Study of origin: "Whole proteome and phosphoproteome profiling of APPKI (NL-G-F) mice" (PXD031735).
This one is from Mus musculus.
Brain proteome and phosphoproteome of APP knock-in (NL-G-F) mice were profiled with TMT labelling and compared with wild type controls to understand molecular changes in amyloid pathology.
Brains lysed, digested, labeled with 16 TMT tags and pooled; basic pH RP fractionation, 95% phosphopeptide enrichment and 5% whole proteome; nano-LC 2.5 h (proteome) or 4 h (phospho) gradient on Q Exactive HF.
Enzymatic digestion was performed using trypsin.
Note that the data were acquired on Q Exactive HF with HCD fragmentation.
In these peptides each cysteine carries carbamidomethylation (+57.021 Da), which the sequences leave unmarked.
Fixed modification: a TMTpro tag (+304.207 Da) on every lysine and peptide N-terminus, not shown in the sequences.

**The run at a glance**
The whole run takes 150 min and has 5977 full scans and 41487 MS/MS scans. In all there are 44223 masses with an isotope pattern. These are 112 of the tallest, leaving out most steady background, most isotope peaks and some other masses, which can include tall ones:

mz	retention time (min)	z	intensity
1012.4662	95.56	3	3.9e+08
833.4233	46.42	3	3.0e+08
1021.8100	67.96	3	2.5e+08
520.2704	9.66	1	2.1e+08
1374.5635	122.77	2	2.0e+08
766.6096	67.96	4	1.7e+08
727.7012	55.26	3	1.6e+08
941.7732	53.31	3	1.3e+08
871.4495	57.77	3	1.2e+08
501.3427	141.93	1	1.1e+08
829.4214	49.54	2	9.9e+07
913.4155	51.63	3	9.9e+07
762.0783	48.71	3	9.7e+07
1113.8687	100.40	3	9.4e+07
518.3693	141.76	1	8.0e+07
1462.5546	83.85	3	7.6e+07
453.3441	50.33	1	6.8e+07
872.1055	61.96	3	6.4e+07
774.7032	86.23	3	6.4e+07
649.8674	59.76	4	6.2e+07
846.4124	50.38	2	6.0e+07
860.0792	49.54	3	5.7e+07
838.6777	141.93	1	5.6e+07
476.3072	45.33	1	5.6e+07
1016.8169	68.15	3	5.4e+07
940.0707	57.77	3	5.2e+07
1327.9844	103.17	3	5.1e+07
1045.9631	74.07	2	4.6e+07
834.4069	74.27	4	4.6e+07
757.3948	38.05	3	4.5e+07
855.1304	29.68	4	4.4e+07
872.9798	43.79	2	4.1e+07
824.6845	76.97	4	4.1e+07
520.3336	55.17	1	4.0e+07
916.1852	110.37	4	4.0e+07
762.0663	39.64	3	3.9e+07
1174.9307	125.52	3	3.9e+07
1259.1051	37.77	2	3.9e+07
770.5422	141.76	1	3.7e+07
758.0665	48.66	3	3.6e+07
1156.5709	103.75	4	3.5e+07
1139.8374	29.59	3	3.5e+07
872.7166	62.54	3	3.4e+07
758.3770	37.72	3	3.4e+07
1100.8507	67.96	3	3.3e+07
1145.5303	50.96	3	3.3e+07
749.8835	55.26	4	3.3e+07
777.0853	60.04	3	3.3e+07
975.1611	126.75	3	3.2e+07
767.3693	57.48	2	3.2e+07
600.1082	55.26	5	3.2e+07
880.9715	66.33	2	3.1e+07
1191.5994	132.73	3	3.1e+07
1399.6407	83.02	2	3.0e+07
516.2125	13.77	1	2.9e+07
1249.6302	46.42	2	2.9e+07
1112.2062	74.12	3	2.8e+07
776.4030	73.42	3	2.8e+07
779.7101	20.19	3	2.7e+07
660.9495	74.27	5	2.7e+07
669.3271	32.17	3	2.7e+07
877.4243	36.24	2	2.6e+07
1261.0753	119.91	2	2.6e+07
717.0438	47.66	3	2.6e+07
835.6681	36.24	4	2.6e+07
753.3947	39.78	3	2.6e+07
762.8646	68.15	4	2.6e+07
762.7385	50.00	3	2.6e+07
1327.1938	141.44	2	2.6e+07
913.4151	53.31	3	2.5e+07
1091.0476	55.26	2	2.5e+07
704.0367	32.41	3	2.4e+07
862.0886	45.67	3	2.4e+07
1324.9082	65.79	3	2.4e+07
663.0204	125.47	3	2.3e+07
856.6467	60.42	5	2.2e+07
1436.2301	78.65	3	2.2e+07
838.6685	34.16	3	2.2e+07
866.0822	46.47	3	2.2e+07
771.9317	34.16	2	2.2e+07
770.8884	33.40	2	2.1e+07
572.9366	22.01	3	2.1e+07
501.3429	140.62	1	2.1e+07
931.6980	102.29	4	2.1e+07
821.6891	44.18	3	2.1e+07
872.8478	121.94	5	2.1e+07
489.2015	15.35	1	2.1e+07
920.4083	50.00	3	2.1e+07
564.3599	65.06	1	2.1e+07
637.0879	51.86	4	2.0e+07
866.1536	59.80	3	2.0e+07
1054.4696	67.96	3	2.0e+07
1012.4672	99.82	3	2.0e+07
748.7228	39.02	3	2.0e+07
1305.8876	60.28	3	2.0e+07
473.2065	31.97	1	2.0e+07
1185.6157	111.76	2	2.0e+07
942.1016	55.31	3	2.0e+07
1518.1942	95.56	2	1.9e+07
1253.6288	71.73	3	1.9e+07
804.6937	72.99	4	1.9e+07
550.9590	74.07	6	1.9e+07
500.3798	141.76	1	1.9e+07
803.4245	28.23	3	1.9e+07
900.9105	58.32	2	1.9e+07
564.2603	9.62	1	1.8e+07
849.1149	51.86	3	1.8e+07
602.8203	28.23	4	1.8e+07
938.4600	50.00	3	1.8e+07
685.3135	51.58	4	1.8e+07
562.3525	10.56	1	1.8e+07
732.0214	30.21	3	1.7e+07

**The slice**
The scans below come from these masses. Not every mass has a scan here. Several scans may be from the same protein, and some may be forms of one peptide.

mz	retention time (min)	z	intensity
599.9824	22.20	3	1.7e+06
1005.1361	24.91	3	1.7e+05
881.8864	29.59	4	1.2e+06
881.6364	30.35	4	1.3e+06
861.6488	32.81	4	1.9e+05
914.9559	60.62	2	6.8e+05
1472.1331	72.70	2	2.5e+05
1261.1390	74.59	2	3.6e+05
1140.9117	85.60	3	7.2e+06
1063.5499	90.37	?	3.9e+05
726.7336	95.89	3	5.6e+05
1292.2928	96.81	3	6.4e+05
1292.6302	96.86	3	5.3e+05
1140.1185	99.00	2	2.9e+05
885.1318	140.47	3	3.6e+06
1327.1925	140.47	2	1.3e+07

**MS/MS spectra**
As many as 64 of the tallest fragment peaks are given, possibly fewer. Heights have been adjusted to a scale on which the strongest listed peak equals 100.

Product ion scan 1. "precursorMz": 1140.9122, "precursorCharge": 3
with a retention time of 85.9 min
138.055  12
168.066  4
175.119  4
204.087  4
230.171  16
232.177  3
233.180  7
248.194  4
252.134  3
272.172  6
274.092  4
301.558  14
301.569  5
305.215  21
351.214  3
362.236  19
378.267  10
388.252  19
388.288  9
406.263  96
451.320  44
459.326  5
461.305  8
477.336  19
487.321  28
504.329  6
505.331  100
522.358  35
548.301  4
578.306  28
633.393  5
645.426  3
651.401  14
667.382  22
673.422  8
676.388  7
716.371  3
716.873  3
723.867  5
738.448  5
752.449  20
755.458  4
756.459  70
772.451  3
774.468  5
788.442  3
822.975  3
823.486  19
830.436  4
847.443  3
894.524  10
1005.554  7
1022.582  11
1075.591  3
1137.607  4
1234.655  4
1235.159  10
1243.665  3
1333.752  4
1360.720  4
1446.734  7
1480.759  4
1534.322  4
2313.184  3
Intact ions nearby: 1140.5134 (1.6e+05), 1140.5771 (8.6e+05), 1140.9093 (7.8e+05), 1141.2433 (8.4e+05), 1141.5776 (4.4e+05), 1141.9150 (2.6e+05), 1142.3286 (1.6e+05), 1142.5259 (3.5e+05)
Labelled peaks: 505.331 (b2) | 406.263 (b1) | 756.459 (b5-18) | 451.320 (y1) | 522.358 (y2) | 487.321 (b2-18) | 305.215 (tag ion) | 752.449 (y4) | 823.486 (y5) | 477.336 (a2) | 651.401 (y3) | 1022.582 (y7) | 894.524 (y6) | 378.267 (a1) | 673.422 (b4) | 1005.554 (y7-17) | 676.388 (b11-98^2) | 633.393 (y3-18) | 774.468 (b5) | 1137.607 (y8) | 1480.759 (y12) | 716.873 (b11-18^2+i) | 351.214 (internal PPR) | 716.371 (b11-18^2) | 645.426 (a4)
Suggested sequence: TVPATPPRTGS[+79.9663]PLT[+79.9663]VATGNDQAATEAK as its M+1 isotope
Posterior probability: 55%
Not ruled out: TVPAT[+79.9663]PPRTGSPLT[+79.9663]VATGNDQAATEAK as its M+1 isotope [10%]; TVPATPPRT[+79.9663]GSPLT[+79.9663]VATGNDQAATEAK as its M+1 isotope [10%]; TVPAT[+79.9663]PPRTGS[+79.9663]PLTVATGNDQAATEAK as its M+1 isotope [10%]; something else [15%]

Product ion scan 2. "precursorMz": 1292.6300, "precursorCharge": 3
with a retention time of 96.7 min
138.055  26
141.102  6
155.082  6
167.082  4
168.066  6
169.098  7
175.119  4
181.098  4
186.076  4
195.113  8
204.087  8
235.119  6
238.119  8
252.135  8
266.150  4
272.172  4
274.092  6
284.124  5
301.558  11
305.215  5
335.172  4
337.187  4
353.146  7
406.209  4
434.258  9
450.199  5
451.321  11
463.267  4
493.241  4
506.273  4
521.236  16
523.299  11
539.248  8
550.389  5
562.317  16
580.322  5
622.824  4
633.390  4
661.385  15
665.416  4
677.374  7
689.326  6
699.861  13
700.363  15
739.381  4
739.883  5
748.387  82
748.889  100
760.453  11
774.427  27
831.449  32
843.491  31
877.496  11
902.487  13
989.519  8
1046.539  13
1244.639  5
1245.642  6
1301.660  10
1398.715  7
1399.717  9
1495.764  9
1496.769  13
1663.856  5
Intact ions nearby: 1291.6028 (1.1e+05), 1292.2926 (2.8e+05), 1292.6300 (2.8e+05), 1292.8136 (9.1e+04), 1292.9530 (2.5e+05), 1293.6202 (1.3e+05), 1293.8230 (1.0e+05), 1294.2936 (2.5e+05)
Labelled peaks: 748.889 (y17^2+i) | 748.387 (y17^2) | 831.449 (y9) | 843.491 (b5-98) | 774.427 (y8) | 562.317 (b2) | 700.363 (y16^2+i) | 661.385 (b3) | 699.861 (y16^2) | 1046.539 (y12) | 1496.769 (y17+i) | 902.487 (y10) | 523.299 (y5) | 760.453 (b4) | 1301.660 (y15) | 434.258 (b1) | 1399.717 (y16+i) | 1495.764 (y17) | 989.519 (y11) | 252.135 (internal PPG) | 195.113 (internal PP) | 539.248 (internal PPAASD) | 1398.715 (y16) | 677.374 (y7) | 169.098 (internal PA) | 141.102 (internal PA-28) | 155.082 (internal PG) | 1245.642 (y14+i) | 1663.856 (y19) | 305.215 (tag ion) | 739.883 (y17-18^2+i) | 580.322 (y6) | 1244.639 (y14) | 284.124 (internal PAD) | 506.273 (y5-17) | 406.209 (internal PGPPG) | 175.119 (y1) | 739.381 (y17-18^2) | 272.172 (y2) | 633.390 (a3) | 266.150 (internal PPA) | 337.187 (internal PPAA) | 622.824 (y14^2)
Suggested sequence: EQVVT[+79.9663]PPAASDIPADS[+79.9663]PAPAPPGPTGSAGPPGPPGPR as its M+2 isotope
Posterior probability: 70%
Not ruled out: EQVVT[+79.9663]PPAAS[+79.9663]DIPADSPAPAPPGPTGSAGPPGPPGPR as its M+2 isotope [20%]

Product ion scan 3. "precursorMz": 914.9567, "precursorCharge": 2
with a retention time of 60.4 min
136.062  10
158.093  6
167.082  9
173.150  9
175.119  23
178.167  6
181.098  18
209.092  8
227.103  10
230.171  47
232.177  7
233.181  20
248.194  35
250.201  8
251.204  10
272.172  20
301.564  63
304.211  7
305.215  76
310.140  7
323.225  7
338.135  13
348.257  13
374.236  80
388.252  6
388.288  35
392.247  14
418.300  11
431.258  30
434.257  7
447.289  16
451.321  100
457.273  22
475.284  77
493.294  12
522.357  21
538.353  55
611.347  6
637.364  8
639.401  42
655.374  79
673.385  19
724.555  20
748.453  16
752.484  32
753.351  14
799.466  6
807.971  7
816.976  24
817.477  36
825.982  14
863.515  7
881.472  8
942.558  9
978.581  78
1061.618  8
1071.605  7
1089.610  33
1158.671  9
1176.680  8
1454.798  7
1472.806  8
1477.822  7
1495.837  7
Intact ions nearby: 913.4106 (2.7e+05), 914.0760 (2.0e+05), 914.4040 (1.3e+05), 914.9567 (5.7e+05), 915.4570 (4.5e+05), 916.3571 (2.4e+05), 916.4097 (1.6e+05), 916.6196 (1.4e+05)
Labelled peaks: 451.321 (y1) | 978.581 (y6) | 475.284 (b2-98) | 305.215 (tag ion) | 538.353 (y2) | 639.401 (y3) | 752.484 (y4) | 753.351 (b4-98) | 392.247 (b1) | 1158.671 (y8-98) | 1061.618 (y7-98) | 863.515 (y5-18)
Suggested sequence: ST[+79.9663]PT[+79.9663]PELTSK
Posterior probability: 90%
Not ruled out: S[+79.9663]TPT[+79.9663]PELTSK [5%]

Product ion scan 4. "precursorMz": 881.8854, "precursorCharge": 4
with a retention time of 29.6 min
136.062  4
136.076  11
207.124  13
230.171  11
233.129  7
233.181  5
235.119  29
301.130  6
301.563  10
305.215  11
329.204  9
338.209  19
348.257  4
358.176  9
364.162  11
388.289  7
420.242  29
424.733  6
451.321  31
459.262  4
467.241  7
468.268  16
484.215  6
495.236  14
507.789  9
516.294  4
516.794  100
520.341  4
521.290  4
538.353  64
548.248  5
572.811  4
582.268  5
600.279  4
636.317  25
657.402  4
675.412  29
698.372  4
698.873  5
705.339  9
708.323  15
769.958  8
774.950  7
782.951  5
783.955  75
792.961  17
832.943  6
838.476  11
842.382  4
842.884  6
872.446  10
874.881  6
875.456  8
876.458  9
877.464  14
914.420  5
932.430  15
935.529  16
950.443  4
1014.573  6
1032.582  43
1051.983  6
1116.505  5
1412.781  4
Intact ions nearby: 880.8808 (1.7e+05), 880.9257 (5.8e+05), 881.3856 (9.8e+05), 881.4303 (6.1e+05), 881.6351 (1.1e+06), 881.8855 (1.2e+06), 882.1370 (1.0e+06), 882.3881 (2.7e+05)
Labelled peaks: 516.794 (y6^2) | 538.353 (y2) | 1032.582 (y6) | 451.321 (y1) | 235.119 (internal PH) | 675.412 (y3) | 420.242 (b1) | 636.317 (b3) | 338.209 (y3^2) | 935.529 (y5) | 468.268 (y5^2) | 495.236 (internal PPYH) | 207.124 (internal PH-28) | 364.162 (internal PHE) | 838.476 (y4) | 305.215 (tag ion) | 136.076 (imm Y) | 705.339 (b4-18) | 358.176 (internal PPY) | 329.204 (y3-18^2) | 507.789 (y6-18^2) | 301.130 (internal YH) | 1014.573 (y6-18) | 484.215 (internal PDRD) | 582.268 (internal PPYHS) | 698.873 (y9^2+i) | 521.290 (b2) | 698.372 (y9^2) | 950.443 (b7-98) | 520.341 (y2-18) | 459.262 (y5-18^2) | 657.402 (y3-18)
Suggested sequence: DTDSTGS[+79.9663]PDRDGM[+15.9949]QPS[+79.9663]PHEPPYHSK as its M+2 isotope
Posterior probability: 40%
Not ruled out: DTDS[+79.9663]TGSPDRDGM[+15.9949]QPS[+79.9663]PHEPPYHSK as its M+2 isotope [35%]; DTDST[+79.9663]GSPDRDGM[+15.9949]QPS[+79.9663]PHEPPYHSK as its M+2 isotope [10%]; something else [15%]

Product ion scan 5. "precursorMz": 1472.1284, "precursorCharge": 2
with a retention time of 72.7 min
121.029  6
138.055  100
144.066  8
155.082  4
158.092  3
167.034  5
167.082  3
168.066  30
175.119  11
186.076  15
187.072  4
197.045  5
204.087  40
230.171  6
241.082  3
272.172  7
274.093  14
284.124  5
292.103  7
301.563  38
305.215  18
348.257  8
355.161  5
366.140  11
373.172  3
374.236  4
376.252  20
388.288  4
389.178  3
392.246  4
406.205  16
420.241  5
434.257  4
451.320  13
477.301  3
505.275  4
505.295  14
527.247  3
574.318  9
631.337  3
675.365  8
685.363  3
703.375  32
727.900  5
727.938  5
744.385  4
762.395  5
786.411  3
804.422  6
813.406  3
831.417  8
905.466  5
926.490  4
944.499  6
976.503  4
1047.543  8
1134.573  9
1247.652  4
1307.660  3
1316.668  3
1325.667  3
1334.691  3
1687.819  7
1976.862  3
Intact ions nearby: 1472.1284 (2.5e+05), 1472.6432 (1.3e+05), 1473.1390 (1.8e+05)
Labelled peaks: 703.375 (y7) | 376.252 (b1) | 305.215 (tag ion) | 406.205 (y4) | 505.295 (b2) | 175.119 (y1) | 574.318 (b3-98) | 1134.573 (y12) | 348.257 (a1) | 675.365 (b4-98) | 1047.543 (y11) | 804.422 (y8) | 905.466 (y9) | 762.395 (b5-98) | 976.503 (y10) | 505.275 (y5) | 1247.652 (y13) | 389.178 (y4-17) | 786.411 (y8-18) | 477.301 (a2) | 1334.691 (y14) | 685.363 (y7-18) | 158.092 (y1-17)
Suggested sequence: AES[+79.9663]TSS[+79.9663]IS[+79.9663]STNSLSAATTPTVGSSR
Posterior probability: 45%
Not ruled out: AESTS[+79.9663]S[+79.9663]ISS[+79.9663]TNSLSAATTPTVGSSR [10%]; AESTS[+79.9663]SIS[+79.9663]S[+79.9663]TNSLSAATTPTVGSSR [5%]; AEST[+79.9663]SS[+79.9663]IS[+79.9663]STNSLSAATTPTVGSSR [5%]; something else [35%]

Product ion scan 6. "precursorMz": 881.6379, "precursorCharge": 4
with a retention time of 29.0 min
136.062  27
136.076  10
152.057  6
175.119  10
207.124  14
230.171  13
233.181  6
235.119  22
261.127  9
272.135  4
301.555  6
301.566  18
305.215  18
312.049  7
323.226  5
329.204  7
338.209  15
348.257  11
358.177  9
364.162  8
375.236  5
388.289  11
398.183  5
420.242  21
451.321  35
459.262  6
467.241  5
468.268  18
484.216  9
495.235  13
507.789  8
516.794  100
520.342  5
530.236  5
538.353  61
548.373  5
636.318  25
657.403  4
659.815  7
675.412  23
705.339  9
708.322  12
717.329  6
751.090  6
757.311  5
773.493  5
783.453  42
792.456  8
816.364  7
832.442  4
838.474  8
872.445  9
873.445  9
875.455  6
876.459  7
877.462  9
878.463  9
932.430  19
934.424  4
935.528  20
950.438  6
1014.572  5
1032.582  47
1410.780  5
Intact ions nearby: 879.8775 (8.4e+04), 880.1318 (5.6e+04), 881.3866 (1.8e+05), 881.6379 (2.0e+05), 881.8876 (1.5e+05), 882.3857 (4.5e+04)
Labelled peaks: 516.794 (y6^2) | 538.353 (y2) | 1032.582 (y6) | 451.321 (y1) | 636.318 (b3) | 675.412 (y3) | 235.119 (internal PH) | 420.242 (b1) | 935.528 (y5) | 468.268 (y5^2) | 305.215 (tag ion) | 338.209 (y3^2) | 207.124 (internal PH-28) | 495.235 (internal PPYH) | 136.076 (imm Y) | 705.339 (b4-18) | 484.216 (internal PDRD) | 358.177 (internal PPY) | 838.474 (y4) | 507.789 (y6-18^2) | 364.162 (internal PHE) | 659.815 (b10-98^2) | 329.204 (y3-18^2) | 459.262 (y5-18^2) | 950.438 (b7-98) | 717.329 (b11-98^2) | 520.342 (y2-18) | 398.183 (internal PYH) | 1014.572 (y6-18) | 757.311 (b11-18^2) | 657.403 (y3-18) | 272.135 (internal DR)
Suggested sequence: DTDSTGS[+79.9663]PDRDGM[+15.9949]QPS[+79.9663]PHEPPYHSK as its M+1 isotope
Posterior probability: 45%
Not ruled out: DTDS[+79.9663]TGSPDRDGM[+15.9949]QPS[+79.9663]PHEPPYHSK as its M+1 isotope [35%]; DTDST[+79.9663]GSPDRDGM[+15.9949]QPS[+79.9663]PHEPPYHSK as its M+1 isotope [10%]

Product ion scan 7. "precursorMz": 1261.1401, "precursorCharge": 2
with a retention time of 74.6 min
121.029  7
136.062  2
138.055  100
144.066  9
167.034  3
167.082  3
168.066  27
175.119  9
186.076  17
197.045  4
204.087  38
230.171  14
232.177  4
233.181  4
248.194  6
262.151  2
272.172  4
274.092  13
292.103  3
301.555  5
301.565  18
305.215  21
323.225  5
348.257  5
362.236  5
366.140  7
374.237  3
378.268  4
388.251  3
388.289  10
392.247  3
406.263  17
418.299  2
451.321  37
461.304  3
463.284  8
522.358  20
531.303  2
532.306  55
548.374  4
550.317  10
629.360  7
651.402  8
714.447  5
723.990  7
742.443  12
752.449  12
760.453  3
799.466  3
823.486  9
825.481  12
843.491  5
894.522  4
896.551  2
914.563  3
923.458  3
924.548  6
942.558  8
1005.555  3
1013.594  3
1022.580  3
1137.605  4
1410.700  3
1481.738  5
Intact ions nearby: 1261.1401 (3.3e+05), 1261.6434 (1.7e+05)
Labelled peaks: 532.306 (b3-18) | 451.321 (y1) | 305.215 (tag ion) | 522.358 (y2) | 406.263 (b1) | 752.449 (y4) | 742.443 (b5-18) | 550.317 (b3) | 823.486 (y5) | 942.558 (b7-98) | 651.402 (y3) | 463.284 (b2) | 629.360 (b4-18) | 843.491 (b6-98) | 1481.738 (y12) | 378.268 (a1) | 1137.605 (y8) | 894.522 (y6) | 1022.580 (y7) | 1013.594 (b8-98) | 1005.555 (y7-17) | 760.453 (b5) | 1410.700 (y11) | 923.458 (b6-18)
Suggested sequence: TGSPLT[+79.9663]VATGN[+0.9840]DQAATEAK
Posterior probability: 90%

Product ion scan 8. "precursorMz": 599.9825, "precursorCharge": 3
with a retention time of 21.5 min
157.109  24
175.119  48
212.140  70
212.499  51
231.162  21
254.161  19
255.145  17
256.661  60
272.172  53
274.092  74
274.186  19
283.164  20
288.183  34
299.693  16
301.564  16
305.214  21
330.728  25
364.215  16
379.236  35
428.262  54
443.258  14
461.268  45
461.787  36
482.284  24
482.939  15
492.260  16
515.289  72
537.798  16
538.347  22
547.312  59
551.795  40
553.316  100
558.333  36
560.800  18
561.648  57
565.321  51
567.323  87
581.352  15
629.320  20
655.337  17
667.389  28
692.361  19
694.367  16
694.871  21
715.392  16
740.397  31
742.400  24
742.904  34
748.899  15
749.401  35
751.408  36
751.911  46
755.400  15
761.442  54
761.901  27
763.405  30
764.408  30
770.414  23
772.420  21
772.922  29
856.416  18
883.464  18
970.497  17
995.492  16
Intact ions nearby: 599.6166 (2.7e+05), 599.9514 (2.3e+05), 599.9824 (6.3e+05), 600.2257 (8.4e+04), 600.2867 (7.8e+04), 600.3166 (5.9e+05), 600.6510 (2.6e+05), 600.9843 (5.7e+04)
Labelled peaks: 567.323 (p-98^3) | 272.172 (y2) | 175.119 (y1) | 551.795 (b7-98^2) | 558.333 (b2-17) | 379.236 (b4-98^2) | 288.183 (b2^2) | 157.109 (y1-18) | 482.284 (y4-17) | 231.162 (b1^2) | 305.214 (tag ion) | 254.161 (y2-18) | 255.145 (y2-17) | 299.693 (y5^2) | 364.215 (y6^2) | 581.352 (y5-17)
Suggested sequence: RNLS[+79.9663]SEEVARPR
Posterior probability: 85%
Not ruled out: RNLSS[+79.9663]EEVARPR [10%]

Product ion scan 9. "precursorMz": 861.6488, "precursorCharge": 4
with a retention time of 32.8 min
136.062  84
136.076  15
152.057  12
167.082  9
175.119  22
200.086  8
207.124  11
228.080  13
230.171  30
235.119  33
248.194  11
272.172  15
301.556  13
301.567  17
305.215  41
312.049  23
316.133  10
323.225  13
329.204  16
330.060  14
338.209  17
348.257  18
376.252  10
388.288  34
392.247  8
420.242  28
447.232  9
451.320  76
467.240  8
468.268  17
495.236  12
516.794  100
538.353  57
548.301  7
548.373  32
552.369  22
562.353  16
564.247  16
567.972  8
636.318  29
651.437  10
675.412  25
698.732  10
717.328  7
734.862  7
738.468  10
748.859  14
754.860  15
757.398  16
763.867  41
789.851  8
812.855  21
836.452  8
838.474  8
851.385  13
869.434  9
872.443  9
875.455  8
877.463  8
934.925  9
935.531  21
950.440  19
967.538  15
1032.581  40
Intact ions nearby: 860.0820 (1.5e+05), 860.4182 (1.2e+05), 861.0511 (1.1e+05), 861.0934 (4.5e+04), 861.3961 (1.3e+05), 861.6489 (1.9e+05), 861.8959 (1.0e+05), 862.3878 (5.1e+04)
Labelled peaks: 516.794 (y6^2) | 451.320 (y1) | 538.353 (y2) | 305.215 (tag ion) | 1032.581 (y6) | 636.318 (b3) | 420.242 (b1) | 675.412 (y3) | 935.531 (y5) | 950.440 (b7-98) | 468.268 (y5^2) | 338.209 (y3^2) | 329.204 (y3-18^2) | 136.076 (imm Y) | 495.236 (internal PPYH) | 392.247 (a1) | 838.474 (y4) | 717.328 (b11-98^2)
Suggested sequence: DTDSTGS[+79.9663]PDRDGM[+15.9949]QPSPHEPPYHSK as its M+1 isotope
Posterior probability: 50%
Not ruled out: DTDS[+79.9663]TGSPDRDGM[+15.9949]QPSPHEPPYHSK as its M+1 isotope [20%]; DTDST[+79.9663]GSPDRDGM[+15.9949]QPSPHEPPYHSK as its M+1 isotope [10%]; something else [20%]

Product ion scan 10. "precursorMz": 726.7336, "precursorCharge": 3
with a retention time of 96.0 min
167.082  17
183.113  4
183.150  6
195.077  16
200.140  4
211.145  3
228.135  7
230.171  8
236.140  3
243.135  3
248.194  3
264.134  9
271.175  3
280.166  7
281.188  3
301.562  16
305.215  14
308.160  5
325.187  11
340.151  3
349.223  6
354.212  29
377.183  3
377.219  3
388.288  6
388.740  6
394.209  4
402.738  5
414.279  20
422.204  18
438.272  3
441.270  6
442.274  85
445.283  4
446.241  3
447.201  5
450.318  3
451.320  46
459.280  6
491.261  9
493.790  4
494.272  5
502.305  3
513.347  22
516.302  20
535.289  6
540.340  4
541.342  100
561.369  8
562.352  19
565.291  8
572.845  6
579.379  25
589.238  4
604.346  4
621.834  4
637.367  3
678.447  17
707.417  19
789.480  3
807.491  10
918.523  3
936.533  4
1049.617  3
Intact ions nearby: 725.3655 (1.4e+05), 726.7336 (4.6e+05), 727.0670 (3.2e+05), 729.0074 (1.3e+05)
Labelled peaks: 541.342 (b2) | 442.274 (b1) | 451.320 (y1) | 354.212 (b4-98^2) | 579.379 (y2) | 513.347 (a2) | 516.302 (b7-98^2) | 414.279 (a1) | 707.417 (b4-98) | 562.352 (y2-17) | 678.447 (y3) | 305.215 (tag ion) | 325.187 (internal PLN) | 807.491 (y4) | 565.291 (b7^2) | 561.369 (y2-18) | 228.135 (internal LN) | 183.150 (internal PL-28) | 459.280 (b6-98^2) | 572.845 (b8-98^2) | 402.738 (b5-98^2) | 936.533 (y5) | 589.238 (internal PS[+79.9663]PLN) | 200.140 (internal LN-28) | 621.834 (b8^2) | 789.480 (y4-18) | 243.135 (internal LE) | 271.175 (b2^2) | 438.272 (internal PLNL) | 1049.617 (y6) | 637.367 (b9-98^2) | 211.145 (internal PL) | 918.523 (y5-18)
Suggested sequence: HVPS[+79.9663]PLNLEEVQK
Posterior probability: 99%

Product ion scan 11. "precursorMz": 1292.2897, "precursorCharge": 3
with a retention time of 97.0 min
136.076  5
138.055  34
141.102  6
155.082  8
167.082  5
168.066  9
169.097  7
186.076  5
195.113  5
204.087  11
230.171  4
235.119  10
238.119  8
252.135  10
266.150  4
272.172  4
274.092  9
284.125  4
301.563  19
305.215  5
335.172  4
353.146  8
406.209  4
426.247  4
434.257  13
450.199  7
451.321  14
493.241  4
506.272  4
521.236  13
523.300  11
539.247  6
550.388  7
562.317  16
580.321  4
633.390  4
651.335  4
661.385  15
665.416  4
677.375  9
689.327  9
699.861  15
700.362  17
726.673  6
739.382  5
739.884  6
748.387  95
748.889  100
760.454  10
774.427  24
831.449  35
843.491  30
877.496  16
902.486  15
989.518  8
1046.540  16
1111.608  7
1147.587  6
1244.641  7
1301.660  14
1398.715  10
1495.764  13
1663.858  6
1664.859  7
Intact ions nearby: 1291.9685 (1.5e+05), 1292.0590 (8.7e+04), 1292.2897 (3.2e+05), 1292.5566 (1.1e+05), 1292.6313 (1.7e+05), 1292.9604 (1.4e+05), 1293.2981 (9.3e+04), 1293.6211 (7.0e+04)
Labelled peaks: 748.889 (y17^2+i) | 748.387 (y17^2) | 831.449 (y9) | 843.491 (b5-98) | 774.427 (y8) | 700.362 (y16^2+i) | 562.317 (b2) | 1046.540 (y12) | 661.385 (b3) | 902.486 (y10) | 699.861 (y16^2) | 1301.660 (y15) | 1495.764 (y17) | 434.257 (b1) | 523.300 (y5) | 252.135 (internal PPG) | 760.454 (b4) | 1398.715 (y16) | 677.375 (y7) | 989.518 (y11) | 155.082 (internal PG) | 1244.641 (y14) | 1664.859 (y19+i) | 169.097 (internal PA) | 1147.587 (y13) | 1663.858 (y19) | 141.102 (internal PA-28) | 739.884 (y17-18^2+i) | 539.247 (internal PPAASD) | 195.113 (internal PP) | 739.382 (y17-18^2) | 305.215 (tag ion) | 272.172 (y2) | 284.125 (internal PAD) | 266.150 (internal PPA) | 633.390 (a3) | 426.247 (y4) | 506.272 (y5-17) | 651.335 (y15^2) | 580.321 (y6) | 406.209 (internal PGPPG)
Suggested sequence: EQVVT[+79.9663]PPAASDIPADS[+79.9663]PAPAPPGPTGSAGPPGPPGPR as its M+1 isotope
Posterior probability: 65%
Not ruled out: EQVVT[+79.9663]PPAAS[+79.9663]DIPADSPAPAPPGPTGSAGPPGPPGPR as its M+1 isotope [30%]

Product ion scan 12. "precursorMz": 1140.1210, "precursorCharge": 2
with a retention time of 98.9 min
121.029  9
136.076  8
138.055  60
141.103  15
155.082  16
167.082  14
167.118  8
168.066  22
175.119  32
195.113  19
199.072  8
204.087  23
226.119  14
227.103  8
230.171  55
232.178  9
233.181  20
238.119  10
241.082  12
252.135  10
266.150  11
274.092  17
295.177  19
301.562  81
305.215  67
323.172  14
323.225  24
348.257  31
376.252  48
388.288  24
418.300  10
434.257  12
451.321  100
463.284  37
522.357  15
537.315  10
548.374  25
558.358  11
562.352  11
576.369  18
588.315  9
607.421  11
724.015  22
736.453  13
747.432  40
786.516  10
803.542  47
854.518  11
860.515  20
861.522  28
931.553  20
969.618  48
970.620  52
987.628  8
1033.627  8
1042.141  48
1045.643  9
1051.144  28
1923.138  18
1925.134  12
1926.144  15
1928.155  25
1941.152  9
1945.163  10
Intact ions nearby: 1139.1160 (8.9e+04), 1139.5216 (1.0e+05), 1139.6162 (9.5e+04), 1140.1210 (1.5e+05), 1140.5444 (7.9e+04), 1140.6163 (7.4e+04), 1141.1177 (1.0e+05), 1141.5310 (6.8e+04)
Labelled peaks: 451.321 (y1) | 305.215 (tag ion) | 970.620 (y6-98+i) | 376.252 (b1) | 969.618 (y6-98) | 803.542 (y4) | 747.432 (b5) | 463.284 (b2) | 348.257 (a1) | 861.522 (b6+i) | 548.374 (a3) | 931.553 (b7) | 860.515 (b6) | 576.369 (b3) | 558.358 (b3-18) | 607.421 (y2) | 786.516 (y4-17)
Suggested sequence: ASIGNIALS[+79.9663]PS[+79.9663]PVRK as its M+1 isotope
Posterior probability: 99%

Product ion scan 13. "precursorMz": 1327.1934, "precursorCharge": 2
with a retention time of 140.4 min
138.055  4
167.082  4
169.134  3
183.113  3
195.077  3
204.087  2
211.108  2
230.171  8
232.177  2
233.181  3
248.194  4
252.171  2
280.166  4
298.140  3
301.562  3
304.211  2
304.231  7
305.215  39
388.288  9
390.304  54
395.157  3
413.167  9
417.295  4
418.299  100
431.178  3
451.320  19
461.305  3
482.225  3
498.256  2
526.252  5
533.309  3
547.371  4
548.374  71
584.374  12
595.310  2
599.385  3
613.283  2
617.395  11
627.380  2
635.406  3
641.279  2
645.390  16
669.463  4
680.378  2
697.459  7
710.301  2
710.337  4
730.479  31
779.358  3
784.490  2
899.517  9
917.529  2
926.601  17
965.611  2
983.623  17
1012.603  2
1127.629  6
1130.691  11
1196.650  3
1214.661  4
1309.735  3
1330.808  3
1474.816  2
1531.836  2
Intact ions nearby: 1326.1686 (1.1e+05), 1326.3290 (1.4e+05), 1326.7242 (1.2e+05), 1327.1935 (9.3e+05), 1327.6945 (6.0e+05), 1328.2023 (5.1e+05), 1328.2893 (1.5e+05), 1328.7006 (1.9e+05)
Labelled peaks: 418.299 (b1) | 548.374 (y2) | 390.304 (a1) | 305.215 (tag ion) | 730.479 (y4-98) | 451.320 (y1) | 926.601 (y6-98) | 983.623 (y7-98) | 584.374 (b3-98) | 617.395 (y3-98) | 1130.691 (y8-98) | 899.517 (b6-98) | 697.459 (b4-98) | 1127.629 (b8-98) | 1214.661 (b9-98) | 1330.808 (y10-98) | 431.178 (internal SDLD) | 784.490 (b5-98) | 1012.603 (b7-98) | 1474.816 (b11-98) | 1531.836 (b12-98)
Suggested sequence: LPS[+79.9663]ISDLDSIFGPVLS[+79.9663]PK
Posterior probability: 90%
Not ruled out: LPSIS[+79.9663]DLDSIFGPVLS[+79.9663]PK [10%]

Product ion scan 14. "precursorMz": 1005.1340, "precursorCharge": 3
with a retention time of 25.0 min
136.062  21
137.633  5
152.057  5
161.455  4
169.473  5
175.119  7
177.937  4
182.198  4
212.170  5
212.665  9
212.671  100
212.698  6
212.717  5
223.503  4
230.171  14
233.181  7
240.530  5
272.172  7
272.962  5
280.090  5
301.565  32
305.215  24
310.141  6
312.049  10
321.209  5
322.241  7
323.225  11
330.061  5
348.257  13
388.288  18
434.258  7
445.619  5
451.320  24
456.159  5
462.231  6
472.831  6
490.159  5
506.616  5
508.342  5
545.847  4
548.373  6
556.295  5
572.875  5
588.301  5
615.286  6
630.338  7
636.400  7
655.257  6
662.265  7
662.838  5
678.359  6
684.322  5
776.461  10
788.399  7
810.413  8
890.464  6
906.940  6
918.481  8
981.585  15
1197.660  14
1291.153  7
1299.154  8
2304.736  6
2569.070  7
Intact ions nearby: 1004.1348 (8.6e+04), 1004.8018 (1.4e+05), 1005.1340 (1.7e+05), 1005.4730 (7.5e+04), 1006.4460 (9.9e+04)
Labelled peaks: 305.215 (tag ion) | 451.320 (y1) | 981.585 (b3) | 1197.660 (b5) | 776.461 (y5-64) | 636.400 (y3) | 434.258 (b1) | 508.342 (y2) | 556.295 (y7^2)
Suggested sequence: EKDTDS[+79.9663]TGS[+79.9663]PDRDGM[+15.9949]QGK as its M+1 isotope
Posterior probability: 50%
Not ruled out: EKDTDST[+79.9663]GS[+79.9663]PDRDGM[+15.9949]QGK as its M+1 isotope [25%]; EKDTDS[+79.9663]T[+79.9663]GSPDRDGM[+15.9949]QGK as its M+1 isotope [15%]; something else [10%]

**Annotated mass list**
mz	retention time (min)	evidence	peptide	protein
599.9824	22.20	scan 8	RNLS[+79.9663]SEEVARPR (site uncertain)	Sgip1
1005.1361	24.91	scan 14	EKDTDS[+79.9663]TGS[+79.9663]PDRDGM[+15.9949]QGK as its M+1 isotope (site uncertain)	a variant or close relative of Sgip1
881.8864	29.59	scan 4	DTDSTGS[+79.9663]PDRDGM[+15.9949]QPS[+79.9663]PHEPPYHSK as its M+2 isotope (site uncertain)	Sgip1
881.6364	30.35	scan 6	DTDSTGS[+79.9663]PDRDGM[+15.9949]QPS[+79.9663]PHEPPYHSK as its M+1 isotope (site uncertain)	Sgip1
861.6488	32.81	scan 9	DTDSTGS[+79.9663]PDRDGM[+15.9949]QPSPHEPPYHSK as its M+1 isotope (site uncertain)	Sgip1
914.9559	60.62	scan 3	ST[+79.9663]PT[+79.9663]PELTSK (site uncertain)	Sgip1
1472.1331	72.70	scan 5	AES[+79.9663]TSS[+79.9663]IS[+79.9663]STNSLSAATTPTVGSSR (only a guess)	Sgip1, if the peptide is right
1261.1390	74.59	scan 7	TGSPLT[+79.9663]VATGN[+0.9840]DQAATEAK	Sgip1
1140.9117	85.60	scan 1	TVPATPPRTGS[+79.9663]PLT[+79.9663]VATGNDQAATEAK as its M+1 isotope (uncertain)	Sgip1, if the peptide is right
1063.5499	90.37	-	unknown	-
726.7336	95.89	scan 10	HVPS[+79.9663]PLNLEEVQK	Sgip1
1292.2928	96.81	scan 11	EQVVT[+79.9663]PPAASDIPADS[+79.9663]PAPAPPGPTGSAGPPGPPGPR as its M+1 isotope (site uncertain)	Sgip1
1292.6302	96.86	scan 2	EQVVT[+79.9663]PPAASDIPADS[+79.9663]PAPAPPGPTGSAGPPGPPGPR as its M+2 isotope (site uncertain)	Sgip1
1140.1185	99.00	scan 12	ASIGNIALS[+79.9663]PS[+79.9663]PVRK as its M+1 isotope	Sgip1
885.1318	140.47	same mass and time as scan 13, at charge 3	LPS[+79.9663]ISDLDSIFGPVLS[+79.9663]PK (site uncertain)	Sgip1
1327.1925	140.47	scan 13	LPS[+79.9663]ISDLDSIFGPVLS[+79.9663]PK (site uncertain)	Sgip1

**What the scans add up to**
- Scans 2, 3, 4, 6, 7, 8, 9, 10, 11, 12, 13 and 14: 9 peptides of SH3-containing GRB2-like protein 3-interacting protein 1 (Sgip1, Q8VD37) or of its close relatives. Scans 1 and 5 may belong here too.